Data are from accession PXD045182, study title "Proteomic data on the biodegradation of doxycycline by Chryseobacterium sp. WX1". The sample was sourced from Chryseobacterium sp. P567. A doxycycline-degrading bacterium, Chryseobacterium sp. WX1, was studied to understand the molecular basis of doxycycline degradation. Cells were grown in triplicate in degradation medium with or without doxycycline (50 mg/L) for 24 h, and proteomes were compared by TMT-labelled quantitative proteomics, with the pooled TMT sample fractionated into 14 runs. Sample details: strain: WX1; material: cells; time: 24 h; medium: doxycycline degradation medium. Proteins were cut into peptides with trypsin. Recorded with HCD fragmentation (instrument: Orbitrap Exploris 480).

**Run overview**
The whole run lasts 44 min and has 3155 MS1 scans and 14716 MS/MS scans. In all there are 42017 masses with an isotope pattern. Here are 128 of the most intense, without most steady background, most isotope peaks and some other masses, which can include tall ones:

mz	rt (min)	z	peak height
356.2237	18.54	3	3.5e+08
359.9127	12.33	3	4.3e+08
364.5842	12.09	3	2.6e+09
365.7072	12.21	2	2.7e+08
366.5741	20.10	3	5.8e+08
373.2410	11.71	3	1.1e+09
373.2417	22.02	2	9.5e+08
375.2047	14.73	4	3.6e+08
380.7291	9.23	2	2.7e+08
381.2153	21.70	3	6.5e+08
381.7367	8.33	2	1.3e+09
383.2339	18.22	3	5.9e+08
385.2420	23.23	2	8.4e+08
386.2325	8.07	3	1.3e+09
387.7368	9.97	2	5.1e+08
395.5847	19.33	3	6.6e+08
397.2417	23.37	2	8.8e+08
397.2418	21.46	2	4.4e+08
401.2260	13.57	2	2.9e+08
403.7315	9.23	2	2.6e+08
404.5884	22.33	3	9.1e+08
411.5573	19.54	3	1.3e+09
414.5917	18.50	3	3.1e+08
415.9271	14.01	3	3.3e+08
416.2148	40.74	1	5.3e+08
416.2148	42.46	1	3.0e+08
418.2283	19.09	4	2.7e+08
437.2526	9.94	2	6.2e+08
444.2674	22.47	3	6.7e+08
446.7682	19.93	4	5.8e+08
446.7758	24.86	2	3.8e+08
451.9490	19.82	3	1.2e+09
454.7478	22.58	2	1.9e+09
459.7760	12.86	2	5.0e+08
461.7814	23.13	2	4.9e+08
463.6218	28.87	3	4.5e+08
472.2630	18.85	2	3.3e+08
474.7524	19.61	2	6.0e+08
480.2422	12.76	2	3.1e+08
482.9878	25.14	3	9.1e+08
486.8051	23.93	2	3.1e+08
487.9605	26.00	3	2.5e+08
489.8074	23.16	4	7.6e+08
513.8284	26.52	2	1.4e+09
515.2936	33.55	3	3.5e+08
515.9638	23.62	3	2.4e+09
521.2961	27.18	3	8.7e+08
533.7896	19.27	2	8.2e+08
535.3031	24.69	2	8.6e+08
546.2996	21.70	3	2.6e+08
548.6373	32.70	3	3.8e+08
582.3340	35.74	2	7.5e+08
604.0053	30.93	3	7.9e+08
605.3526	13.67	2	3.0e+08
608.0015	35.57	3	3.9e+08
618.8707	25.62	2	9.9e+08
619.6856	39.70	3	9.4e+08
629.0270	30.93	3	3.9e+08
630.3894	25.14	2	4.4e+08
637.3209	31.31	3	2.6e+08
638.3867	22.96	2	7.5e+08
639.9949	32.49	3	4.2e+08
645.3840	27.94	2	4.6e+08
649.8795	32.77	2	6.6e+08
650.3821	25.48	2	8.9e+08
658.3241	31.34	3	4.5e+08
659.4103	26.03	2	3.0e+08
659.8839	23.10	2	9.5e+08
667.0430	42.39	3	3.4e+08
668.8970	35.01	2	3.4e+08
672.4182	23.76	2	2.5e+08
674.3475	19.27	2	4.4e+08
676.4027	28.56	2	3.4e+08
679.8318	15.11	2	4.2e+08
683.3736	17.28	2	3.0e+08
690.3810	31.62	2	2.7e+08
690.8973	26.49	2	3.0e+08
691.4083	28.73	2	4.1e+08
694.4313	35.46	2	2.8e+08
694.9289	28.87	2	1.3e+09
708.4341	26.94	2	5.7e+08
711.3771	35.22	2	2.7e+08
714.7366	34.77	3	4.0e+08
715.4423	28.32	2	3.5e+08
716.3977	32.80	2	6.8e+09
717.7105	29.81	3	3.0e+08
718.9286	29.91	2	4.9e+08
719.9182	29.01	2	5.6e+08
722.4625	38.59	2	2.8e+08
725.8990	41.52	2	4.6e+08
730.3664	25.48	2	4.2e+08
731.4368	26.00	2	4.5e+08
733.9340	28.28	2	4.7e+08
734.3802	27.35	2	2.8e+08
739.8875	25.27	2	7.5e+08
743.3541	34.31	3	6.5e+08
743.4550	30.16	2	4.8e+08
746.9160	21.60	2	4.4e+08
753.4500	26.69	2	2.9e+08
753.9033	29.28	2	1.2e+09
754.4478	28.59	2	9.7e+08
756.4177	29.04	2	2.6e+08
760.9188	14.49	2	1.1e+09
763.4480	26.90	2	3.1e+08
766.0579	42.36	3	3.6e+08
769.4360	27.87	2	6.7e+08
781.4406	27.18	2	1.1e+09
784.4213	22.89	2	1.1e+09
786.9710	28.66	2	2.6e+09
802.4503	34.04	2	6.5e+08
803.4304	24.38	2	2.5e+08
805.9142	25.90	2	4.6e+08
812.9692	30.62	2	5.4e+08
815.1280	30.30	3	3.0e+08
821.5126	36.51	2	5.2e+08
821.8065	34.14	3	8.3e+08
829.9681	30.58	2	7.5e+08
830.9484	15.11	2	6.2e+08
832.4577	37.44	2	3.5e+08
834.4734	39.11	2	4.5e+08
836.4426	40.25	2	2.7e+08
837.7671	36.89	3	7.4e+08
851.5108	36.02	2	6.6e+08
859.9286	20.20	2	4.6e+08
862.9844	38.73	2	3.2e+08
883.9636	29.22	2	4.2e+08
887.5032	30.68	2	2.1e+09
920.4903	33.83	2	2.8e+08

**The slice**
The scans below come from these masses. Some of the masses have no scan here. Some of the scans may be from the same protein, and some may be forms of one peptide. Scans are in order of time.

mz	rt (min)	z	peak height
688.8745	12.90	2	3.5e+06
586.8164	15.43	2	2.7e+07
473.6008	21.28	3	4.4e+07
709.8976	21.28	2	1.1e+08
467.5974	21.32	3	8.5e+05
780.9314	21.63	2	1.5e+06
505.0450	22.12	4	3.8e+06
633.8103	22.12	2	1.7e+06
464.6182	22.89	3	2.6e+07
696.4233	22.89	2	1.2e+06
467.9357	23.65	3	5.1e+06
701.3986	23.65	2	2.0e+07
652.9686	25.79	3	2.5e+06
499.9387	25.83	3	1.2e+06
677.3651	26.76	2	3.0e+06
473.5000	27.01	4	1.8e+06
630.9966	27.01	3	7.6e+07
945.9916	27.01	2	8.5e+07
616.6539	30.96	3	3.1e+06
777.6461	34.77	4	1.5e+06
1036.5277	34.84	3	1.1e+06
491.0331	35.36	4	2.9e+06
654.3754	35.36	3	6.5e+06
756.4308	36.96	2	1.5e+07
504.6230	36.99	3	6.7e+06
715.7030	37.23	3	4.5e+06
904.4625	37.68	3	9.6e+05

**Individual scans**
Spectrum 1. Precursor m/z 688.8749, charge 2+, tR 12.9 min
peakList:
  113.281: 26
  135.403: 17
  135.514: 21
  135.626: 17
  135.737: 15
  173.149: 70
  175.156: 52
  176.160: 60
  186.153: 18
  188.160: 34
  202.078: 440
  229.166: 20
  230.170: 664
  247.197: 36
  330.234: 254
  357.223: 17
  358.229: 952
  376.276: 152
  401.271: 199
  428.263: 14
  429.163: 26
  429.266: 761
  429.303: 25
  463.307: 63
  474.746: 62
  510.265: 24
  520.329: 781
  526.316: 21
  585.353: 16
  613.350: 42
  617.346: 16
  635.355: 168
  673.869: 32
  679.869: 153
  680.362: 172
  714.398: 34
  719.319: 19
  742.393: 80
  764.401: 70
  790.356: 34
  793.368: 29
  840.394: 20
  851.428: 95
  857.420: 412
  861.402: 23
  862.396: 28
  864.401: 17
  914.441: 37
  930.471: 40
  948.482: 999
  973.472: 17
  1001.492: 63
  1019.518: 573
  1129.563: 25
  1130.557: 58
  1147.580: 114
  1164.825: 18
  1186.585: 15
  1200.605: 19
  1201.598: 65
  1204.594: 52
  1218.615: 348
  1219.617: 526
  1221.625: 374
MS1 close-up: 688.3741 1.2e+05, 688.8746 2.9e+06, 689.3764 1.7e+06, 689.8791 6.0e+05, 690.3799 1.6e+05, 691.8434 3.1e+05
Possible identities:
1. [TMT6plex]-QAPSEDGSK[TMT6plex] (confident)
Matched peaks: 230.170 is tag ion, 330.234 is a1, 358.229 is b1, 376.276 is y1, 401.271 is a2, 429.163 is internal PSED, 429.266 is b2, 463.307 is y2, 474.746 is y7++, 510.265 is y8++, 520.329 is y3, 526.316 is b3, 585.353 is a4, 613.350 is b4, 617.346 is y4-H2O, 635.355 is y4, 679.869 is precursor-H2O++, 680.362 is precursor-NH3++, 714.398 is a5, 742.393 is b5, 764.401 is y5, 840.394 is b6-NH3, 851.428 is y6, 857.420 is b6, 914.441 is b7, 930.471 is y7-H2O, 948.482 is y7, 1019.518 is y8

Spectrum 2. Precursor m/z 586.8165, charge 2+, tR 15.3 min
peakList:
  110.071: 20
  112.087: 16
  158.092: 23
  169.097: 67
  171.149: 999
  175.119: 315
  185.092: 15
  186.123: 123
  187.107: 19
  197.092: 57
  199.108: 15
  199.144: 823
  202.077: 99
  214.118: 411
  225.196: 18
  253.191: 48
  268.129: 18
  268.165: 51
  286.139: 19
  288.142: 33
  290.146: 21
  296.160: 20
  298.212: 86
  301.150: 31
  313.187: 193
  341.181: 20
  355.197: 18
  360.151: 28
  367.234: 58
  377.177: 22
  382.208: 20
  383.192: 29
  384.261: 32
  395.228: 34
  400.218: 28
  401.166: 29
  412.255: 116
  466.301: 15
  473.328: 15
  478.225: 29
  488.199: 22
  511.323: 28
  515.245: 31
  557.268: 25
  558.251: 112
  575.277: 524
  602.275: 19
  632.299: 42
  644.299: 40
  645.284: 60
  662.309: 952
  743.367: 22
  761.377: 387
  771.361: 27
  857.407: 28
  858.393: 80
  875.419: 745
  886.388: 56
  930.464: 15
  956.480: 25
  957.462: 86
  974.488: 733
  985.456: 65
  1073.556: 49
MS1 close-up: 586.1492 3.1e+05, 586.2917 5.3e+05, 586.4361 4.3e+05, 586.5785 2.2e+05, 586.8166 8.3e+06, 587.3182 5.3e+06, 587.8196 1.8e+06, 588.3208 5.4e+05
Possible identities:
1. VVVNVSPTSDR (confident)
Matched peaks: 112.087 is immonium R-NH3, 158.092 is y1-NH3, 169.097 is internal VS-H2O, 171.149 is a2, 175.119 is y1, 185.092 is internal SP, 186.123 is internal VN-CO, 187.107 is internal VS, 199.108 is internal PT, 199.144 is b2, 214.118 is internal VN, 268.129 is internal SPT-H2O, 286.139 is internal SPT, 288.142 is y5++, 290.146 is y2, 298.212 is b3, 301.150 is internal NVS, 313.187 is internal VVN, 360.151 is y3-NH3, 377.177 is y3, 384.261 is a4, 395.228 is b4-NH3, 400.218 is internal VNVS, 401.166 is internal PTSD, 412.255 is b4, 478.225 is y4, 511.323 is b5, 557.268 is y5-H2O, 558.251 is y5-NH3, 575.277 is y5, 644.299 is y6-H2O, 645.284 is y6-NH3, 662.309 is y6, 743.367 is y7-H2O, 761.377 is y7, 857.407 is y8-H2O, 858.393 is y8-NH3, 875.419 is y8, 956.480 is y9-H2O, 957.462 is y9-NH3, 974.488 is y9, 1073.556 is y10

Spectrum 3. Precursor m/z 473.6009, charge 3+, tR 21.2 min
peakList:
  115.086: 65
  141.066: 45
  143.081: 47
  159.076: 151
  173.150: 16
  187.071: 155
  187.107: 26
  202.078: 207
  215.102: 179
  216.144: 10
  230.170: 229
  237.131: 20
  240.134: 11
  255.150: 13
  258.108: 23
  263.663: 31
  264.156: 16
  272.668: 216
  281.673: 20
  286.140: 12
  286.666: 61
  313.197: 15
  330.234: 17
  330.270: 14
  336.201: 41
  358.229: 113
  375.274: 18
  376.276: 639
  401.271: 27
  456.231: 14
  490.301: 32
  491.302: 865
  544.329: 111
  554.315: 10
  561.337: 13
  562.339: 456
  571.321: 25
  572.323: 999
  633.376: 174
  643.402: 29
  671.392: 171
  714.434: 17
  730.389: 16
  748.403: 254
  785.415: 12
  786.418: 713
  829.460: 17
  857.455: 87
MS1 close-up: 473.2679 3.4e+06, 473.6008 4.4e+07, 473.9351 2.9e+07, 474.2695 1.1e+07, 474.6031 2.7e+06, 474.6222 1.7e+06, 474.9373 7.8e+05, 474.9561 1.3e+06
Possible identities:
1. [TMT6plex]-QDVVDAADK[TMT6plex] (confident)
Matched peaks: 115.086 is internal AA-CO, 143.081 is internal AA, 159.076 is internal DA-CO, 187.071 is internal DA, 187.107 is internal DV-CO, 215.102 is internal DV, 230.170 is tag ion, 258.108 is internal DAA, 272.668 is y3-H2O++, 281.673 is y3++, 286.140 is internal VDA, 330.234 is a1, 358.229 is b1, 376.276 is y1, 456.231 is b2-NH3, 491.302 is y2, 544.329 is a3, 554.315 is b3-H2O, 562.339 is y3, 572.323 is b3, 633.376 is y4, 671.392 is b4, 730.389 is y5-H2O, 748.403 is y5, 786.418 is b5, 829.460 is y6-H2O, 857.455 is b6

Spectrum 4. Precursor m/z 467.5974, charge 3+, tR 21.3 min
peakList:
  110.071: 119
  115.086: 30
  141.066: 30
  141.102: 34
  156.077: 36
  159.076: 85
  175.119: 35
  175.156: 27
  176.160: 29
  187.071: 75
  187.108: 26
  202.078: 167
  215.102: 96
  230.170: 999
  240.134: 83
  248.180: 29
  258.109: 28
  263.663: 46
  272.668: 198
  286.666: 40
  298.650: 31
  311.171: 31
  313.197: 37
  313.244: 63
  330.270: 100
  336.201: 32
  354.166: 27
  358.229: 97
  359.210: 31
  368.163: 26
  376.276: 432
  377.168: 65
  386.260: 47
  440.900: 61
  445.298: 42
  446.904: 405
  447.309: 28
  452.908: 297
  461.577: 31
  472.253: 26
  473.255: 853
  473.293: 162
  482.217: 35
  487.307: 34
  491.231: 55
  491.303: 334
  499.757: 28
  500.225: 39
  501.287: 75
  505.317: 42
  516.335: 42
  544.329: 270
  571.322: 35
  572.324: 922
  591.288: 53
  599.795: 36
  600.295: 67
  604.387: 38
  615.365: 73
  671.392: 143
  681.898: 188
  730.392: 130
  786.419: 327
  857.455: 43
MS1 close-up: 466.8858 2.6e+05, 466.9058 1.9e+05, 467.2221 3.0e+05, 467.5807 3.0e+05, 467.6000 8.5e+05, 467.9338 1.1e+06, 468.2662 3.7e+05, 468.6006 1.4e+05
Against scan 3, this peptide measures about 18.01 Da lighter. Shared peaks include that scan's b1, b3, b4, b5, b6 and y1. Moved by the same mass, divided by the ion's charge: scan 3's y2 to 473.293, y3 to 544.329, y3++ to 272.668, y4 to 615.365, y5 to 730.392.
Possible identities:
1. [TMT6plex]-QDVVDAAD[Dehydrated]K[TMT6plex] (probable)
Matched peaks: 159.076 is internal DA-CO, 187.071 is internal DA, 187.108 is internal DV-CO, 215.102 is internal DV, 230.170 is tag ion, 258.109 is internal DAA, 263.663 is y3-H2O++, 272.668 is y3++, 358.229 is b1, 376.276 is y1, 473.255 is b2, 473.293 is y2, 544.329 is y3, 572.324 is b3, 615.365 is y4, 671.392 is b4, 730.392 is y5, 786.419 is b5, 857.455 is b6

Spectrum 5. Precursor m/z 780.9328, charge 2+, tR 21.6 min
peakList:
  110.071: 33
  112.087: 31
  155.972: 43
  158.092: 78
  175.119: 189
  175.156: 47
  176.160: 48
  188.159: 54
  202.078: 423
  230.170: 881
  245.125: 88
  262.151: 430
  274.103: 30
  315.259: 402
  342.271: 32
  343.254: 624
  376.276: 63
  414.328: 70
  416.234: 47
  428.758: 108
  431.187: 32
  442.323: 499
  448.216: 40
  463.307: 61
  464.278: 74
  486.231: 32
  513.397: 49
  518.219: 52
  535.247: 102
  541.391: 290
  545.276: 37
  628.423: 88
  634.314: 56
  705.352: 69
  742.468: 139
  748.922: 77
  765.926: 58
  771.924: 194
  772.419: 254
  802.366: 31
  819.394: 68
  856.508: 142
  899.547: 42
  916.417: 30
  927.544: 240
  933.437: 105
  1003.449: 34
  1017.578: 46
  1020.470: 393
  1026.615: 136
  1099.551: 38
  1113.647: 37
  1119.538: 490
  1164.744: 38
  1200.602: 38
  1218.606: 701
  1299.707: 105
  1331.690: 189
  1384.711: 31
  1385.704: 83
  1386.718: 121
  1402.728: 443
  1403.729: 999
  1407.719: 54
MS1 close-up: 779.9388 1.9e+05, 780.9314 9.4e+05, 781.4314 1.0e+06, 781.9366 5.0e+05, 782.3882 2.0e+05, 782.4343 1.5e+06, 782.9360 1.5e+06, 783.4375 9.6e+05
Possible identities:
1. [TMT6plex]-IVVSNNAVSGESR (confident)
Matched peaks: 112.087 is immonium R-NH3, 158.092 is y1-NH3, 175.119 is y1, 230.170 is tag ion, 245.125 is y2-NH3, 262.151 is y2, 274.103 is internal SGE, 315.259 is a1, 343.254 is b1, 414.328 is a2, 431.187 is y4-NH3, 442.323 is b2, 448.216 is y4, 513.397 is a3, 518.219 is y5-NH3, 535.247 is y5, 541.391 is b3, 628.423 is b4, 634.314 is y6, 705.352 is y7, 742.468 is b5, 771.924 is precursor-H2O++, 772.419 is precursor-NH3++, 802.366 is y8-NH3, 819.394 is y8, 856.508 is b6, 899.547 is a7, 916.417 is y9-NH3, 927.544 is b7, 933.437 is y9, 1003.449 is y10-NH3, 1020.470 is y10, 1026.615 is b8, 1113.647 is b9, 1119.538 is y11, 1200.602 is y12-H2O, 1218.606 is y12, 1299.707 is b11

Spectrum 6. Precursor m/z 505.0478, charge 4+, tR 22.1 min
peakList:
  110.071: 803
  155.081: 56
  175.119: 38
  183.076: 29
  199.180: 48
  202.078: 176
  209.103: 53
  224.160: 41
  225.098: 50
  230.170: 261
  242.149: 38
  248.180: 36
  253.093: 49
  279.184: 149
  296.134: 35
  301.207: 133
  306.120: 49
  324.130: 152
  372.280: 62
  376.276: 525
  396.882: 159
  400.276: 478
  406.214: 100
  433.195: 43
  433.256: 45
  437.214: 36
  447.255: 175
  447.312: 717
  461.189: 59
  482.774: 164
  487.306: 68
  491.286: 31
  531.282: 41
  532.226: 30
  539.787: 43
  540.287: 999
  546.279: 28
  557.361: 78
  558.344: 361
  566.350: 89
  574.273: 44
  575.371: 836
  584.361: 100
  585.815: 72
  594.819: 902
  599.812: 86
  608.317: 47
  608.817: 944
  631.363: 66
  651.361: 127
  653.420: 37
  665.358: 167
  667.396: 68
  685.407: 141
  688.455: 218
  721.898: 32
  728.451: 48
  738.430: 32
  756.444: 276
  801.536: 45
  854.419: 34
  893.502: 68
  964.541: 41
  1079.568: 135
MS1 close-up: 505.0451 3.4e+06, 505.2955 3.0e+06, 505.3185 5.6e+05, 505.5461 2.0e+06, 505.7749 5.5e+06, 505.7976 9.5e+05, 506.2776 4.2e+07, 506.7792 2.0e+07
Possible identities:
1. [TMT6plex]-AVPSTAHADHLIQAK[TMT6plex] (probable)
Matched peaks: 110.071 is immonium H, 209.103 is internal AH, 224.160 is y2++, 225.098 is internal DH-CO, 230.170 is tag ion, 242.149 is internal IQ, 253.093 is internal DH, 301.207 is b1, 324.130 is internal HAD, 372.280 is a2, 376.276 is y1, 400.276 is b2, 406.214 is b10+++, 437.214 is internal ADHL, 447.255 is b7++, 447.312 is y2, 461.189 is internal HADH, 482.774 is b8++, 531.282 is b9-H2O++, 540.287 is b9++, 557.361 is y3-H2O, 558.344 is y3-NH3, 566.350 is b4-H2O, 575.371 is y3, 584.361 is b4, 599.812 is b10-H2O++, 608.817 is b10++, 631.363 is y9++, 665.358 is b11++, 667.396 is b5-H2O, 685.407 is b5, 688.455 is y4, 721.898 is b12++, 728.451 is a6, 738.430 is b6-H2O, 756.444 is b6, 801.536 is y5, 893.502 is b7, 964.541 is b8, 1079.568 is b9

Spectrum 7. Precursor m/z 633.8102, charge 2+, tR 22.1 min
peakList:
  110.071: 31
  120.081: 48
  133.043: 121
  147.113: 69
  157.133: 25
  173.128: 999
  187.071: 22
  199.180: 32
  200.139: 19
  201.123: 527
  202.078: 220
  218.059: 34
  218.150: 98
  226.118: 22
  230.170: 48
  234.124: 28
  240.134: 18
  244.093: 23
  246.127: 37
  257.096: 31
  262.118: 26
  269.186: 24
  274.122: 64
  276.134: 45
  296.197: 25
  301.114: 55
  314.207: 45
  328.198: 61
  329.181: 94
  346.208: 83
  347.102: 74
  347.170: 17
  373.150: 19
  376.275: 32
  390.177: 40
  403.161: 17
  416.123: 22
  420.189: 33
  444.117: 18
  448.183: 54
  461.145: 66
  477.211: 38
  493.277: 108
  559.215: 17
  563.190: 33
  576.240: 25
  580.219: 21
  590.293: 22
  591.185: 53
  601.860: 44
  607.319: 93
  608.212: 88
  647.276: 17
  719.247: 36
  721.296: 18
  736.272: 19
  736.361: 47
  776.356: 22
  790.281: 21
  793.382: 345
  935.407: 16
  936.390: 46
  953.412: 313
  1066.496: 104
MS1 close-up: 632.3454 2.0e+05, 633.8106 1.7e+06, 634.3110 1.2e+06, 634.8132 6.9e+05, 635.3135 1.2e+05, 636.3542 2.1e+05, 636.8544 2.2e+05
Possible identities: unidentified

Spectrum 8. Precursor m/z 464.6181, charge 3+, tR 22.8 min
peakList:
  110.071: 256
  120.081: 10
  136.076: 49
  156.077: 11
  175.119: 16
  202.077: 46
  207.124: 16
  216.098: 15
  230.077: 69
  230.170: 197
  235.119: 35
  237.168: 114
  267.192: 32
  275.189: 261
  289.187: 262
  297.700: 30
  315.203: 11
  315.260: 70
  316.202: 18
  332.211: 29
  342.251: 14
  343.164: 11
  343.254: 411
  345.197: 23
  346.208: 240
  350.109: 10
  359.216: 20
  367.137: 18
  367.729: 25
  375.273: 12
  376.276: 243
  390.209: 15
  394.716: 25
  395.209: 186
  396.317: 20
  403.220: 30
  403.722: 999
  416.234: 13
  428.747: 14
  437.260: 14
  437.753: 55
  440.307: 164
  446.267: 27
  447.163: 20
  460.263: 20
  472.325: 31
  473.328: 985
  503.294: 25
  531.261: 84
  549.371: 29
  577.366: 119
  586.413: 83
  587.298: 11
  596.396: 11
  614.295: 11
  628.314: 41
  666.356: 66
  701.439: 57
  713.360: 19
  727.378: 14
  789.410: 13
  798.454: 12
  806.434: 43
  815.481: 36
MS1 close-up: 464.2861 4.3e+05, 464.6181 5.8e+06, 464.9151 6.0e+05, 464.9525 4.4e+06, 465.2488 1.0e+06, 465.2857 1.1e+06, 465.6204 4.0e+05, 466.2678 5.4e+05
Possible identities:
1. [TMT6plex]-IPHNDLPK[TMT6plex] (confident)
Matched peaks: 110.071 is immonium H, 207.124 is internal PH-CO, 230.077 is internal ND, 230.170 is tag ion, 235.119 is internal PH, 237.168 is y2++, 289.187 is b3++, 315.260 is a1, 343.164 is internal NDL, 343.254 is b1, 346.208 is b4++, 367.137 is internal HND, 376.276 is y1, 394.716 is b5-H2O++, 395.209 is b5-NH3++, 403.722 is b5++, 440.307 is b2, 460.263 is b6++, 473.328 is y2, 549.371 is a3, 577.366 is b3, 586.413 is y3, 701.439 is y4, 789.410 is b5-NH3, 798.454 is y5-NH3, 806.434 is b5, 815.481 is y5

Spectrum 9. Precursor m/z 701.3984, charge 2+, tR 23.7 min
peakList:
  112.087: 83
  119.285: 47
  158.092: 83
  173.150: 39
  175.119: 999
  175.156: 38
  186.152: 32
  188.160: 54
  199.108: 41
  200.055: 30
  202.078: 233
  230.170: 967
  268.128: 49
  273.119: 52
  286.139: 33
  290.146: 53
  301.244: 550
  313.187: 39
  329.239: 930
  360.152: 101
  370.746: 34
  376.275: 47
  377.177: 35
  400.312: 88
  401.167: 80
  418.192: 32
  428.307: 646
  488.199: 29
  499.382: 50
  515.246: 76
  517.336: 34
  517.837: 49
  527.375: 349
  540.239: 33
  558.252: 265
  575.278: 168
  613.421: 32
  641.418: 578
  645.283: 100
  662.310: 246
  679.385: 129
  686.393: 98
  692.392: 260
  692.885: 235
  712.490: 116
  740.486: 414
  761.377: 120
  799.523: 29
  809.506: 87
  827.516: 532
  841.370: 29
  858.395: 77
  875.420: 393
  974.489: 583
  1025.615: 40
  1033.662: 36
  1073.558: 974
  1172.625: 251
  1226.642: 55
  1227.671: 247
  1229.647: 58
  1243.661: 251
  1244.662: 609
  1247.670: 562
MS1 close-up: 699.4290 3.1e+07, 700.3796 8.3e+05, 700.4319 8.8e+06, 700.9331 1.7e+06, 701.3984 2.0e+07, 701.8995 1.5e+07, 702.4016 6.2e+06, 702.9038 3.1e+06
Against scan 2, this peptide measures about 229.16 Da heavier. Recurring here: that scan's y2, y3, y5, y6, y7, y8, y9 and y10. Shifted by that mass: that scan's b2 to 428.307, b3 to 527.375, b4 to 641.418, b5 to 740.486.
Possible identities:
1. [TMT6plex]-VVVNVSPTSDR (confident)
Matched peaks: 112.087 is immonium R-NH3, 158.092 is y1-NH3, 175.119 is y1, 199.108 is internal PT, 230.170 is tag ion, 268.128 is internal SPT-H2O, 273.119 is y2-NH3, 286.139 is internal SPT, 290.146 is y2, 301.244 is a1, 313.187 is internal VVN, 329.239 is b1, 360.152 is y3-NH3, 377.177 is y3, 400.312 is a2, 401.167 is internal PTSD, 428.307 is b2, 499.382 is a3, 527.375 is b3, 558.252 is y5-NH3, 575.278 is y5, 613.421 is a4, 641.418 is b4, 645.283 is y6-NH3, 662.310 is y6, 692.392 is precursor-H2O++, 692.885 is precursor-NH3++, 712.490 is a5, 740.486 is b5, 761.377 is y7, 799.523 is a6, 809.506 is b6-H2O, 827.516 is b6, 858.395 is y8-NH3, 875.420 is y8, 974.489 is y9, 1025.615 is b8, 1073.558 is y10, 1227.671 is b10

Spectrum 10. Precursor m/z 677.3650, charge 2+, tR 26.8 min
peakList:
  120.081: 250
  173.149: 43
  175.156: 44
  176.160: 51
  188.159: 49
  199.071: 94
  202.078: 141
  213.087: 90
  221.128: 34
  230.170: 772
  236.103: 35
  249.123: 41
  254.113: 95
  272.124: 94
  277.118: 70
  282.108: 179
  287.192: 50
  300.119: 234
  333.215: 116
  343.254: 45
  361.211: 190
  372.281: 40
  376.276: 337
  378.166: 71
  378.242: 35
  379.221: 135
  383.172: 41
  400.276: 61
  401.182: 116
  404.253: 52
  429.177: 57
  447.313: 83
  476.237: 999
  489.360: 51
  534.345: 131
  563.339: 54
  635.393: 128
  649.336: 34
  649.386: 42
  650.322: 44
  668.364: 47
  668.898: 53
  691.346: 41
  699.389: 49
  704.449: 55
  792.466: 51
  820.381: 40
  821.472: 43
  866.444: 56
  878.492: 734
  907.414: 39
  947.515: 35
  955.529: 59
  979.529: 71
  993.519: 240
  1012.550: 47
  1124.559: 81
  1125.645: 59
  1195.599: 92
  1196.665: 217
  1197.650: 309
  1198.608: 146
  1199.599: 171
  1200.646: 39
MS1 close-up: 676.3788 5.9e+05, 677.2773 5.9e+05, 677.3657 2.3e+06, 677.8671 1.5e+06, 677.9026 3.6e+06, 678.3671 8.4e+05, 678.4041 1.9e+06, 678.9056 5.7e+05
Possible identities:
1. [TMT6plex]-MN[Deamidated]GWTSAK[TMT6plex] (confident)
Matched peaks: 230.170 is tag ion, 333.215 is a1, 361.211 is b1, 376.276 is y1, 447.313 is y2, 476.237 is b2, 534.345 is y3, 635.393 is y4, 668.364 is precursor-H2O++, 820.381 is b5, 821.472 is y5, 878.492 is y6, 907.414 is b6, 993.519 is y7

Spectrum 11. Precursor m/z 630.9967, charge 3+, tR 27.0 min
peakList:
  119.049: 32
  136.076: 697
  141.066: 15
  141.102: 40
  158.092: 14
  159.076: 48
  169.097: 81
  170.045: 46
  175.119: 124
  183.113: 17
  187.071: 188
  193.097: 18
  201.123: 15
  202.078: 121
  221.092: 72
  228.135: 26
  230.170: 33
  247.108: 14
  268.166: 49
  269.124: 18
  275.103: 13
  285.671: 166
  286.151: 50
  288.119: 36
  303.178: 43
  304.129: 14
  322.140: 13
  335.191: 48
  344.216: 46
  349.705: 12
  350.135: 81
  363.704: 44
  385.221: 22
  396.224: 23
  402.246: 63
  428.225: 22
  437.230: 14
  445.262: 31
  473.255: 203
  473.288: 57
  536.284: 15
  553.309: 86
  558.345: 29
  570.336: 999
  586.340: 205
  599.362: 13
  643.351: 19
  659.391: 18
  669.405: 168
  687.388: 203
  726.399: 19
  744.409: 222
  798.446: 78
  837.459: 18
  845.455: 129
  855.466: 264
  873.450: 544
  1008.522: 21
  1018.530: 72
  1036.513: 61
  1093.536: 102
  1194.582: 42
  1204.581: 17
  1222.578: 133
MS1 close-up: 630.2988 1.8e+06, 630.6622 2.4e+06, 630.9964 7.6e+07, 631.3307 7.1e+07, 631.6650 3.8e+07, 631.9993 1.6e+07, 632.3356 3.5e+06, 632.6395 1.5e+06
Possible identities:
1. [TMT6plex]-NELTGEYGEVPAVQR (confident)
Matched peaks: 136.076 is immonium Y, 141.066 is internal TG-H2O, 141.102 is internal PA-CO, 158.092 is y1-NH3, 159.076 is internal TG, 169.097 is internal PA, 175.119 is y1, 187.071 is internal GE, 193.097 is internal YG-CO, 221.092 is internal YG, 228.135 is internal VQ, 230.170 is tag ion, 268.166 is internal VPA, 285.671 is y5++, 286.151 is y2-NH3, 288.119 is internal TGE, 303.178 is y2, 344.216 is b1, 350.135 is internal GEY, 385.221 is y3-NH3, 396.224 is internal PAVQ, 402.246 is y3, 445.262 is a2, 473.255 is b2, 553.309 is y5-NH3, 558.345 is a3, 570.336 is y5, 586.340 is b3, 659.391 is a4, 669.405 is y6, 687.388 is b4, 726.399 is b5-H2O, 744.409 is b5, 798.446 is y7, 837.459 is y8-H2O, 845.455 is a6, 855.466 is y8, 873.450 is b6, 1008.522 is a7, 1018.530 is y9, 1036.513 is b7, 1093.536 is b8, 1194.582 is a9, 1222.578 is b9

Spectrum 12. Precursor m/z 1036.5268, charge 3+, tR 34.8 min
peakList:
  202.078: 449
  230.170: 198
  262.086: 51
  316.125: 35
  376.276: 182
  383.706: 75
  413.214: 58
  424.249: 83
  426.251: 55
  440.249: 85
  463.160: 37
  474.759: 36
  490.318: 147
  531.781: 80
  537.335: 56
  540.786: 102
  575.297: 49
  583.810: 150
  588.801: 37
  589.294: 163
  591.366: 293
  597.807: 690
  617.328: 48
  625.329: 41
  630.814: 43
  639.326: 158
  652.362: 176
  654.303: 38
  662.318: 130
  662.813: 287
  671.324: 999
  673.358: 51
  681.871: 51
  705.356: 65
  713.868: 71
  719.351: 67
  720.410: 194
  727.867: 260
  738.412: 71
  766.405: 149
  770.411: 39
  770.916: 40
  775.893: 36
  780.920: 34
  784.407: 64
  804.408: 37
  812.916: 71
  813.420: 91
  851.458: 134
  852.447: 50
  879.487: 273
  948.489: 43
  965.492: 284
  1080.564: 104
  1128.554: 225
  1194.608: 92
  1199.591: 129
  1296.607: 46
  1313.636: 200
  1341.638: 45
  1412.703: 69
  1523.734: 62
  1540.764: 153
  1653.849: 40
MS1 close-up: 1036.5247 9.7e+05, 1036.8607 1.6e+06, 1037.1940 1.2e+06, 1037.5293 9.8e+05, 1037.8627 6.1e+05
Possible identities:
1. [TMT6plex]-GHLDNISNNM[Oxidation]LIGAVNAYNMETNK[TMT6plex] (confident)
Matched peaks: 230.170 is tag ion, 262.086 is internal NM[Oxidation], 316.125 is internal SNN, 376.276 is y1, 383.706 is b5++, 424.249 is b2, 440.249 is b6++, 463.160 is internal SNNM[Oxidation], 474.759 is b7-H2O++, 490.318 is y2, 531.781 is b8-H2O++, 537.335 is b3, 540.786 is b8++, 588.801 is b9-H2O++, 589.294 is b9-NH3++, 591.366 is y3, 597.807 is b9++, 652.362 is b4, 662.318 is b10-H2O++, 662.813 is b10-NH3++, 671.324 is b10++, 719.351 is b11-NH3++, 720.410 is y4, 727.867 is b11++, 738.412 is a5, 766.405 is b5, 775.893 is b12-NH3++, 784.407 is b12++, 804.408 is b13-NH3++, 812.916 is b13++, 813.420 is b13++ isotope, 879.487 is b6, 948.489 is y15-H2O++, 965.492 is y6, 1080.564 is b8, 1128.554 is y7, 1194.608 is b9, 1199.591 is y8, 1296.607 is y9-NH3, 1313.636 is y9, 1341.638 is b10, 1412.703 is y10, 1523.734 is y12-NH3, 1540.764 is y12, 1653.849 is y13

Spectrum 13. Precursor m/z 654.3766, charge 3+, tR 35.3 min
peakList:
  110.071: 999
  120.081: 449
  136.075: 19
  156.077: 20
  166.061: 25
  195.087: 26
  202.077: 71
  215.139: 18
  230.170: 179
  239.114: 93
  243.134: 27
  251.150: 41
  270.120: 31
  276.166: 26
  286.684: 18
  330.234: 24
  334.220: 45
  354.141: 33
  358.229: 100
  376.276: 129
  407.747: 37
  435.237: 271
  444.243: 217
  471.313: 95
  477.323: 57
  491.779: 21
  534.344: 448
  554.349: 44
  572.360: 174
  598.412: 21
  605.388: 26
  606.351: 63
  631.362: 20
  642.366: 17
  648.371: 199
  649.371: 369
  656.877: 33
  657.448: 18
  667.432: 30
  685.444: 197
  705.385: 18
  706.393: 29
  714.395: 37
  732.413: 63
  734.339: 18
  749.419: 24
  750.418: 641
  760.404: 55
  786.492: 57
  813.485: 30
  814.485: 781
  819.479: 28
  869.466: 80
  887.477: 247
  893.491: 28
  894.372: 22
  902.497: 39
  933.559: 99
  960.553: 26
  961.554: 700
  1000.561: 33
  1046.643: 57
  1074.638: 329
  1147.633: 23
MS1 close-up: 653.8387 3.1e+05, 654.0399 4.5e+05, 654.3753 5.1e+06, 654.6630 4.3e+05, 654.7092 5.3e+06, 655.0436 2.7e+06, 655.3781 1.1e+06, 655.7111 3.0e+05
Possible identities:
1. [TMT6plex]-QLTLEFIHTDGTK[TMT6plex] (confident)
Matched peaks: 110.071 is immonium H, 120.081 is immonium F, 215.139 is internal LT, 230.170 is tag ion, 239.114 is internal HT, 243.134 is internal LE, 251.150 is internal IH, 330.234 is a1, 354.141 is internal HTD, 358.229 is b1, 376.276 is y1, 435.237 is y6-H2O++, 444.243 is y6++, 471.313 is b2, 477.323 is y2, 491.779 is y7-H2O++, 534.344 is y3, 554.349 is b3-H2O, 572.360 is b3, 606.351 is b8++, 631.362 is y4-H2O, 648.371 is precursor-H2O+++, 649.371 is y4, 656.877 is b9++, 657.448 is a4, 667.432 is b4-H2O, 685.444 is b4, 705.385 is b10-H2O++, 714.395 is b10++, 732.413 is y5-H2O, 750.418 is y5, 786.492 is a5, 814.485 is b5, 869.466 is y6-H2O, 887.477 is y6, 933.559 is a6, 961.554 is b6, 1000.561 is y7, 1046.643 is a7, 1074.638 is b7, 1147.633 is y8
Probably co-isolated: [TMT6plex]-IYVVDTFC[Carbamidomethyl]GTNADTR (3+), giving 276.166 is y2, 605.388 is b3, 734.339 is y7, 819.479 is b5, 894.372 is y8

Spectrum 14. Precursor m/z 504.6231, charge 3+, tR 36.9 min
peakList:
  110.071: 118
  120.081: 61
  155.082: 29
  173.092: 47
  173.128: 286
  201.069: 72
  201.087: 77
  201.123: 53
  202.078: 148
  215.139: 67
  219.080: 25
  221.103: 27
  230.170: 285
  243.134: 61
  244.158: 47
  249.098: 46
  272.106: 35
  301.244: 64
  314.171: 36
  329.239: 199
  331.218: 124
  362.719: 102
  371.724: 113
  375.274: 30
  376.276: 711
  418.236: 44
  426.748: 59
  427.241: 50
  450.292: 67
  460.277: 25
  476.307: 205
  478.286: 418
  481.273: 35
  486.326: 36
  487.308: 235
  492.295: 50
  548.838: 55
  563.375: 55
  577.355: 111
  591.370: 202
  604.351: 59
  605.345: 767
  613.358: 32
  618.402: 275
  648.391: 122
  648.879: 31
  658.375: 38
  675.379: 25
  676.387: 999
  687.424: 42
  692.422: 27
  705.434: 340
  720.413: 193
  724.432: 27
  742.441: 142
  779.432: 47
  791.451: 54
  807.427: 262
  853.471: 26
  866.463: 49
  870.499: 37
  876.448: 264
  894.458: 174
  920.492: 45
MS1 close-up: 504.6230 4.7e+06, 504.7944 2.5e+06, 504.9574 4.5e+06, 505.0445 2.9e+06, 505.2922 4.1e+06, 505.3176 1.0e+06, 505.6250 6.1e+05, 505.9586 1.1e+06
Possible identities:
1. [TMT6plex]-VFEAMSLEK[TMT6plex] (confident)
Matched peaks: 120.081 is immonium F, 173.092 is internal EA-CO, 173.128 is internal SL-CO, 201.069 is internal MS-H2O, 201.087 is internal EA, 201.123 is internal SL, 215.139 is internal LE-CO, 219.080 is internal MS, 230.170 is tag ion, 243.134 is internal LE, 244.158 is y2-H2O++, 301.244 is a1, 329.239 is b1, 376.276 is y1, 476.307 is b2, 487.308 is y2-H2O, 577.355 is a3, 605.345 is b3, 618.402 is y3, 648.391 is a4, 658.375 is b4-H2O, 676.387 is b4, 687.424 is y4-H2O, 705.434 is y4, 779.432 is a5, 807.427 is b5, 866.463 is a6, 876.448 is b6-H2O, 894.458 is b6

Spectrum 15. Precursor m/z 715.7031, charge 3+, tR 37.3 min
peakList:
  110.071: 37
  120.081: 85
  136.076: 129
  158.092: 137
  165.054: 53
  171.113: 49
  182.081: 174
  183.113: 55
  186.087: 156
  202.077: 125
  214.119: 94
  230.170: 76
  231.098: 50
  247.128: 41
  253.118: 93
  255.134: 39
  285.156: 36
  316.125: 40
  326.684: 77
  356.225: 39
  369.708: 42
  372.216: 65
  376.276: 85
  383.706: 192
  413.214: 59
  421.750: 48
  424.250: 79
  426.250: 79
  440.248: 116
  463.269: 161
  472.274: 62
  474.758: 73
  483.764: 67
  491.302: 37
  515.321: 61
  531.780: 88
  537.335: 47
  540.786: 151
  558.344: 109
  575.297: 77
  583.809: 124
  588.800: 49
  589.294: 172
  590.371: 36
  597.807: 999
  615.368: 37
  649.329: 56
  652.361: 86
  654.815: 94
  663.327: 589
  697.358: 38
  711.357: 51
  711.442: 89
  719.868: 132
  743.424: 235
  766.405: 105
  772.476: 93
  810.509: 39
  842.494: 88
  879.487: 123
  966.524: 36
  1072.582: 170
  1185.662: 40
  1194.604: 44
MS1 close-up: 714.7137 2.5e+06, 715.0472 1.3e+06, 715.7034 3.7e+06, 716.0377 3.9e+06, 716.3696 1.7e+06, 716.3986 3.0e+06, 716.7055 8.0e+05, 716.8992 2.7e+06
Against scan 12, this peptide measures about 962.47 Da lighter. The peaks in common include scan 12's b4, b5, b5++, b6, b6++, b8++, b9 and b9++.
Possible identities:
1. [TMT6plex]-GHLDNISNNMLIGAVNAY (confident)
Matched peaks: 110.071 is immonium H, 136.076 is immonium Y, 158.092 is internal NA-CO, 171.113 is internal IG, 182.081 is y1, 186.087 is internal NA, 214.119 is internal VN, 230.170 is tag ion, 253.118 is y2, 285.156 is internal AVN, 316.125 is internal SNN, 326.684 is b4++, 383.706 is b5++, 424.250 is b2, 440.248 is b6++, 474.758 is b7-H2O++, 483.764 is b7++, 531.780 is b8-H2O++, 537.335 is b3, 540.786 is b8++, 588.800 is b9-H2O++, 589.294 is b9-NH3++, 597.807 is b9++, 652.361 is b4, 654.815 is b10-NH3++, 663.327 is b10++, 711.357 is b11-NH3++, 719.868 is b11++, 766.405 is b5, 879.487 is b6, 966.524 is b7, 1194.604 is b9

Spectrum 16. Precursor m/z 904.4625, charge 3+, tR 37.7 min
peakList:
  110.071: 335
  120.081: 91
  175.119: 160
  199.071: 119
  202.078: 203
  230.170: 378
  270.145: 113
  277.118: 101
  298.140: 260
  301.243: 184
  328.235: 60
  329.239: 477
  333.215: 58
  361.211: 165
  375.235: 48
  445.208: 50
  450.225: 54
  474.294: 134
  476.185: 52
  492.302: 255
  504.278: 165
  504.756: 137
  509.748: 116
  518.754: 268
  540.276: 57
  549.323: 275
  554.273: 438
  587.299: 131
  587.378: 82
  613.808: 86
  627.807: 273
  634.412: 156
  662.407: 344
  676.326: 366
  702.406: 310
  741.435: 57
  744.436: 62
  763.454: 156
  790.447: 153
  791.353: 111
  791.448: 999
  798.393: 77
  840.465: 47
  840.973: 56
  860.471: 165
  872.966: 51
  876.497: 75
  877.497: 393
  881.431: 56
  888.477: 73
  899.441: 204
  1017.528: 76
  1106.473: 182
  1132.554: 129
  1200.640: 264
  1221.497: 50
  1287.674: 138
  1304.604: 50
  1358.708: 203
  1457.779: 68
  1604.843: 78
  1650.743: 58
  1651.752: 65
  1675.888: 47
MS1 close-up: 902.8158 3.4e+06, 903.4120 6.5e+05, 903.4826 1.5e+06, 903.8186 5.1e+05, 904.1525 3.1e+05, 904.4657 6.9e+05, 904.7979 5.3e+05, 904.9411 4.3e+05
Possible identities:
1. [TMT6plex]-ADGNPNTHAFVASPEMVAAVAISGR (probable)
Matched peaks: 110.071 is immonium H, 120.081 is immonium F, 175.119 is y1, 230.170 is tag ion, 509.748 is b8-H2O++, 518.754 is b8++, 554.273 is b9++, 587.299 is b4, 627.807 is b10++, 744.436 is y8, 798.393 is b6, 881.431 is b7-H2O, 899.441 is b7, 1200.640 is y12, 1287.674 is y13, 1358.708 is y14, 1457.779 is y15, 1604.843 is y16, 1675.888 is y17

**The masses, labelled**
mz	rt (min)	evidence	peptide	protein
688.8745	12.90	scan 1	[TMT6plex]-QAPSEDGSK[TMT6plex]	Aconitate hydratase A (A0A411DNX2)
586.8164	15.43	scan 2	VVVNVSPTSDR	Aconitate hydratase A (A0A411DNX2)
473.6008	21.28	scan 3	[TMT6plex]-QDVVDAADK[TMT6plex]	Aconitate hydratase A (A0A411DNX2)
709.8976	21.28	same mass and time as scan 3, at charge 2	[TMT6plex]-QDVVDAADK[TMT6plex]	Aconitate hydratase A (A0A411DNX2)
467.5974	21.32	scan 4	[TMT6plex]-QDVVDAAD[Dehydrated]K[TMT6plex]	Aconitate hydratase A (A0A411DNX2)
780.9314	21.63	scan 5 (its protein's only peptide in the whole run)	[TMT6plex]-IVVSNNAVSGESR	SD-repeat containing protein B domain-containing protein (A0A411DKV3) (rests on one peptide)
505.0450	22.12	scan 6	[TMT6plex]-AVPSTAHADHLIQAK[TMT6plex]	Aconitate hydratase A (A0A411DNX2)
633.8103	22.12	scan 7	no label	-
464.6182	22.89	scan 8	[TMT6plex]-IPHNDLPK[TMT6plex]	Spore protein YkvP/CgeB glycosyl transferase-like domain-containing protein (A0A411DHW5)
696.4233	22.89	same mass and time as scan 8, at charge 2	[TMT6plex]-IPHNDLPK[TMT6plex]	Spore protein YkvP/CgeB glycosyl transferase-like domain-containing protein (A0A411DHW5)
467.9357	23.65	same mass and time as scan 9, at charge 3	[TMT6plex]-VVVNVSPTSDR	Aconitate hydratase A (A0A411DNX2)
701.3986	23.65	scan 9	[TMT6plex]-VVVNVSPTSDR	Aconitate hydratase A (A0A411DNX2)
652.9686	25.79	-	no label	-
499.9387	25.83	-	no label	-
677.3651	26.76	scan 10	[TMT6plex]-MN[Deamidated]GWTSAK[TMT6plex]	Aconitate hydratase A (A0A411DNX2)
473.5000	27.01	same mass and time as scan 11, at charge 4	[TMT6plex]-NELTGEYGEVPAVQR	a variant or close relative of Aconitate hydratase A (A0A411DNX2)
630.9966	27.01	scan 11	[TMT6plex]-NELTGEYGEVPAVQR	a variant or close relative of Aconitate hydratase A (A0A411DNX2)
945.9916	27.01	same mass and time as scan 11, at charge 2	[TMT6plex]-NELTGEYGEVPAVQR	a variant or close relative of Aconitate hydratase A (A0A411DNX2)
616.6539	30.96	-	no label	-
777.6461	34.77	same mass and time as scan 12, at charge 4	[TMT6plex]-GHLDNISNNM[Oxidation]LIGAVNAYNMETNK[TMT6plex]	Aconitate hydratase A (A0A411DNX2)
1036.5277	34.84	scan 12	[TMT6plex]-GHLDNISNNM[Oxidation]LIGAVNAYNMETNK[TMT6plex]	Aconitate hydratase A (A0A411DNX2)
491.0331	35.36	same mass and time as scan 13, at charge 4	[TMT6plex]-QLTLEFIHTDGTK[TMT6plex]	Aconitate hydratase A (A0A411DNX2)
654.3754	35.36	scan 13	[TMT6plex]-QLTLEFIHTDGTK[TMT6plex]	Aconitate hydratase A (A0A411DNX2)
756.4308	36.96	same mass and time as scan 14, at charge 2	[TMT6plex]-VFEAMSLEK[TMT6plex]	Spore protein YkvP/CgeB glycosyl transferase-like domain-containing protein (A0A411DHW5)
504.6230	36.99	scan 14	[TMT6plex]-VFEAMSLEK[TMT6plex]	Spore protein YkvP/CgeB glycosyl transferase-like domain-containing protein (A0A411DHW5)
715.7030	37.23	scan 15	[TMT6plex]-GHLDNISNNMLIGAVNAY	Aconitate hydratase A (A0A411DNX2)
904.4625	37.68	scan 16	[TMT6plex]-ADGNPNTHAFVASPEMVAAVAISGR	Aconitate hydratase A (A0A411DNX2)

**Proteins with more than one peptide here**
- Scans 1, 2, 3, 4, 6, 9, 10, 11, 12, 13, 15 and 16: 10 peptides of Aconitate hydratase A (EU348_13135, A0A411DNX2, Chryseobacterium indologenes) or of its close relatives.
- Scans 8 and 14: 2 peptides of Spore protein YkvP/CgeB glycosyl transferase-like domain-containing protein (EU348_01750, A0A411DHW5, Chryseobacterium indologenes). These scans cover residues 224-231 and 254-262 of its 328 residues.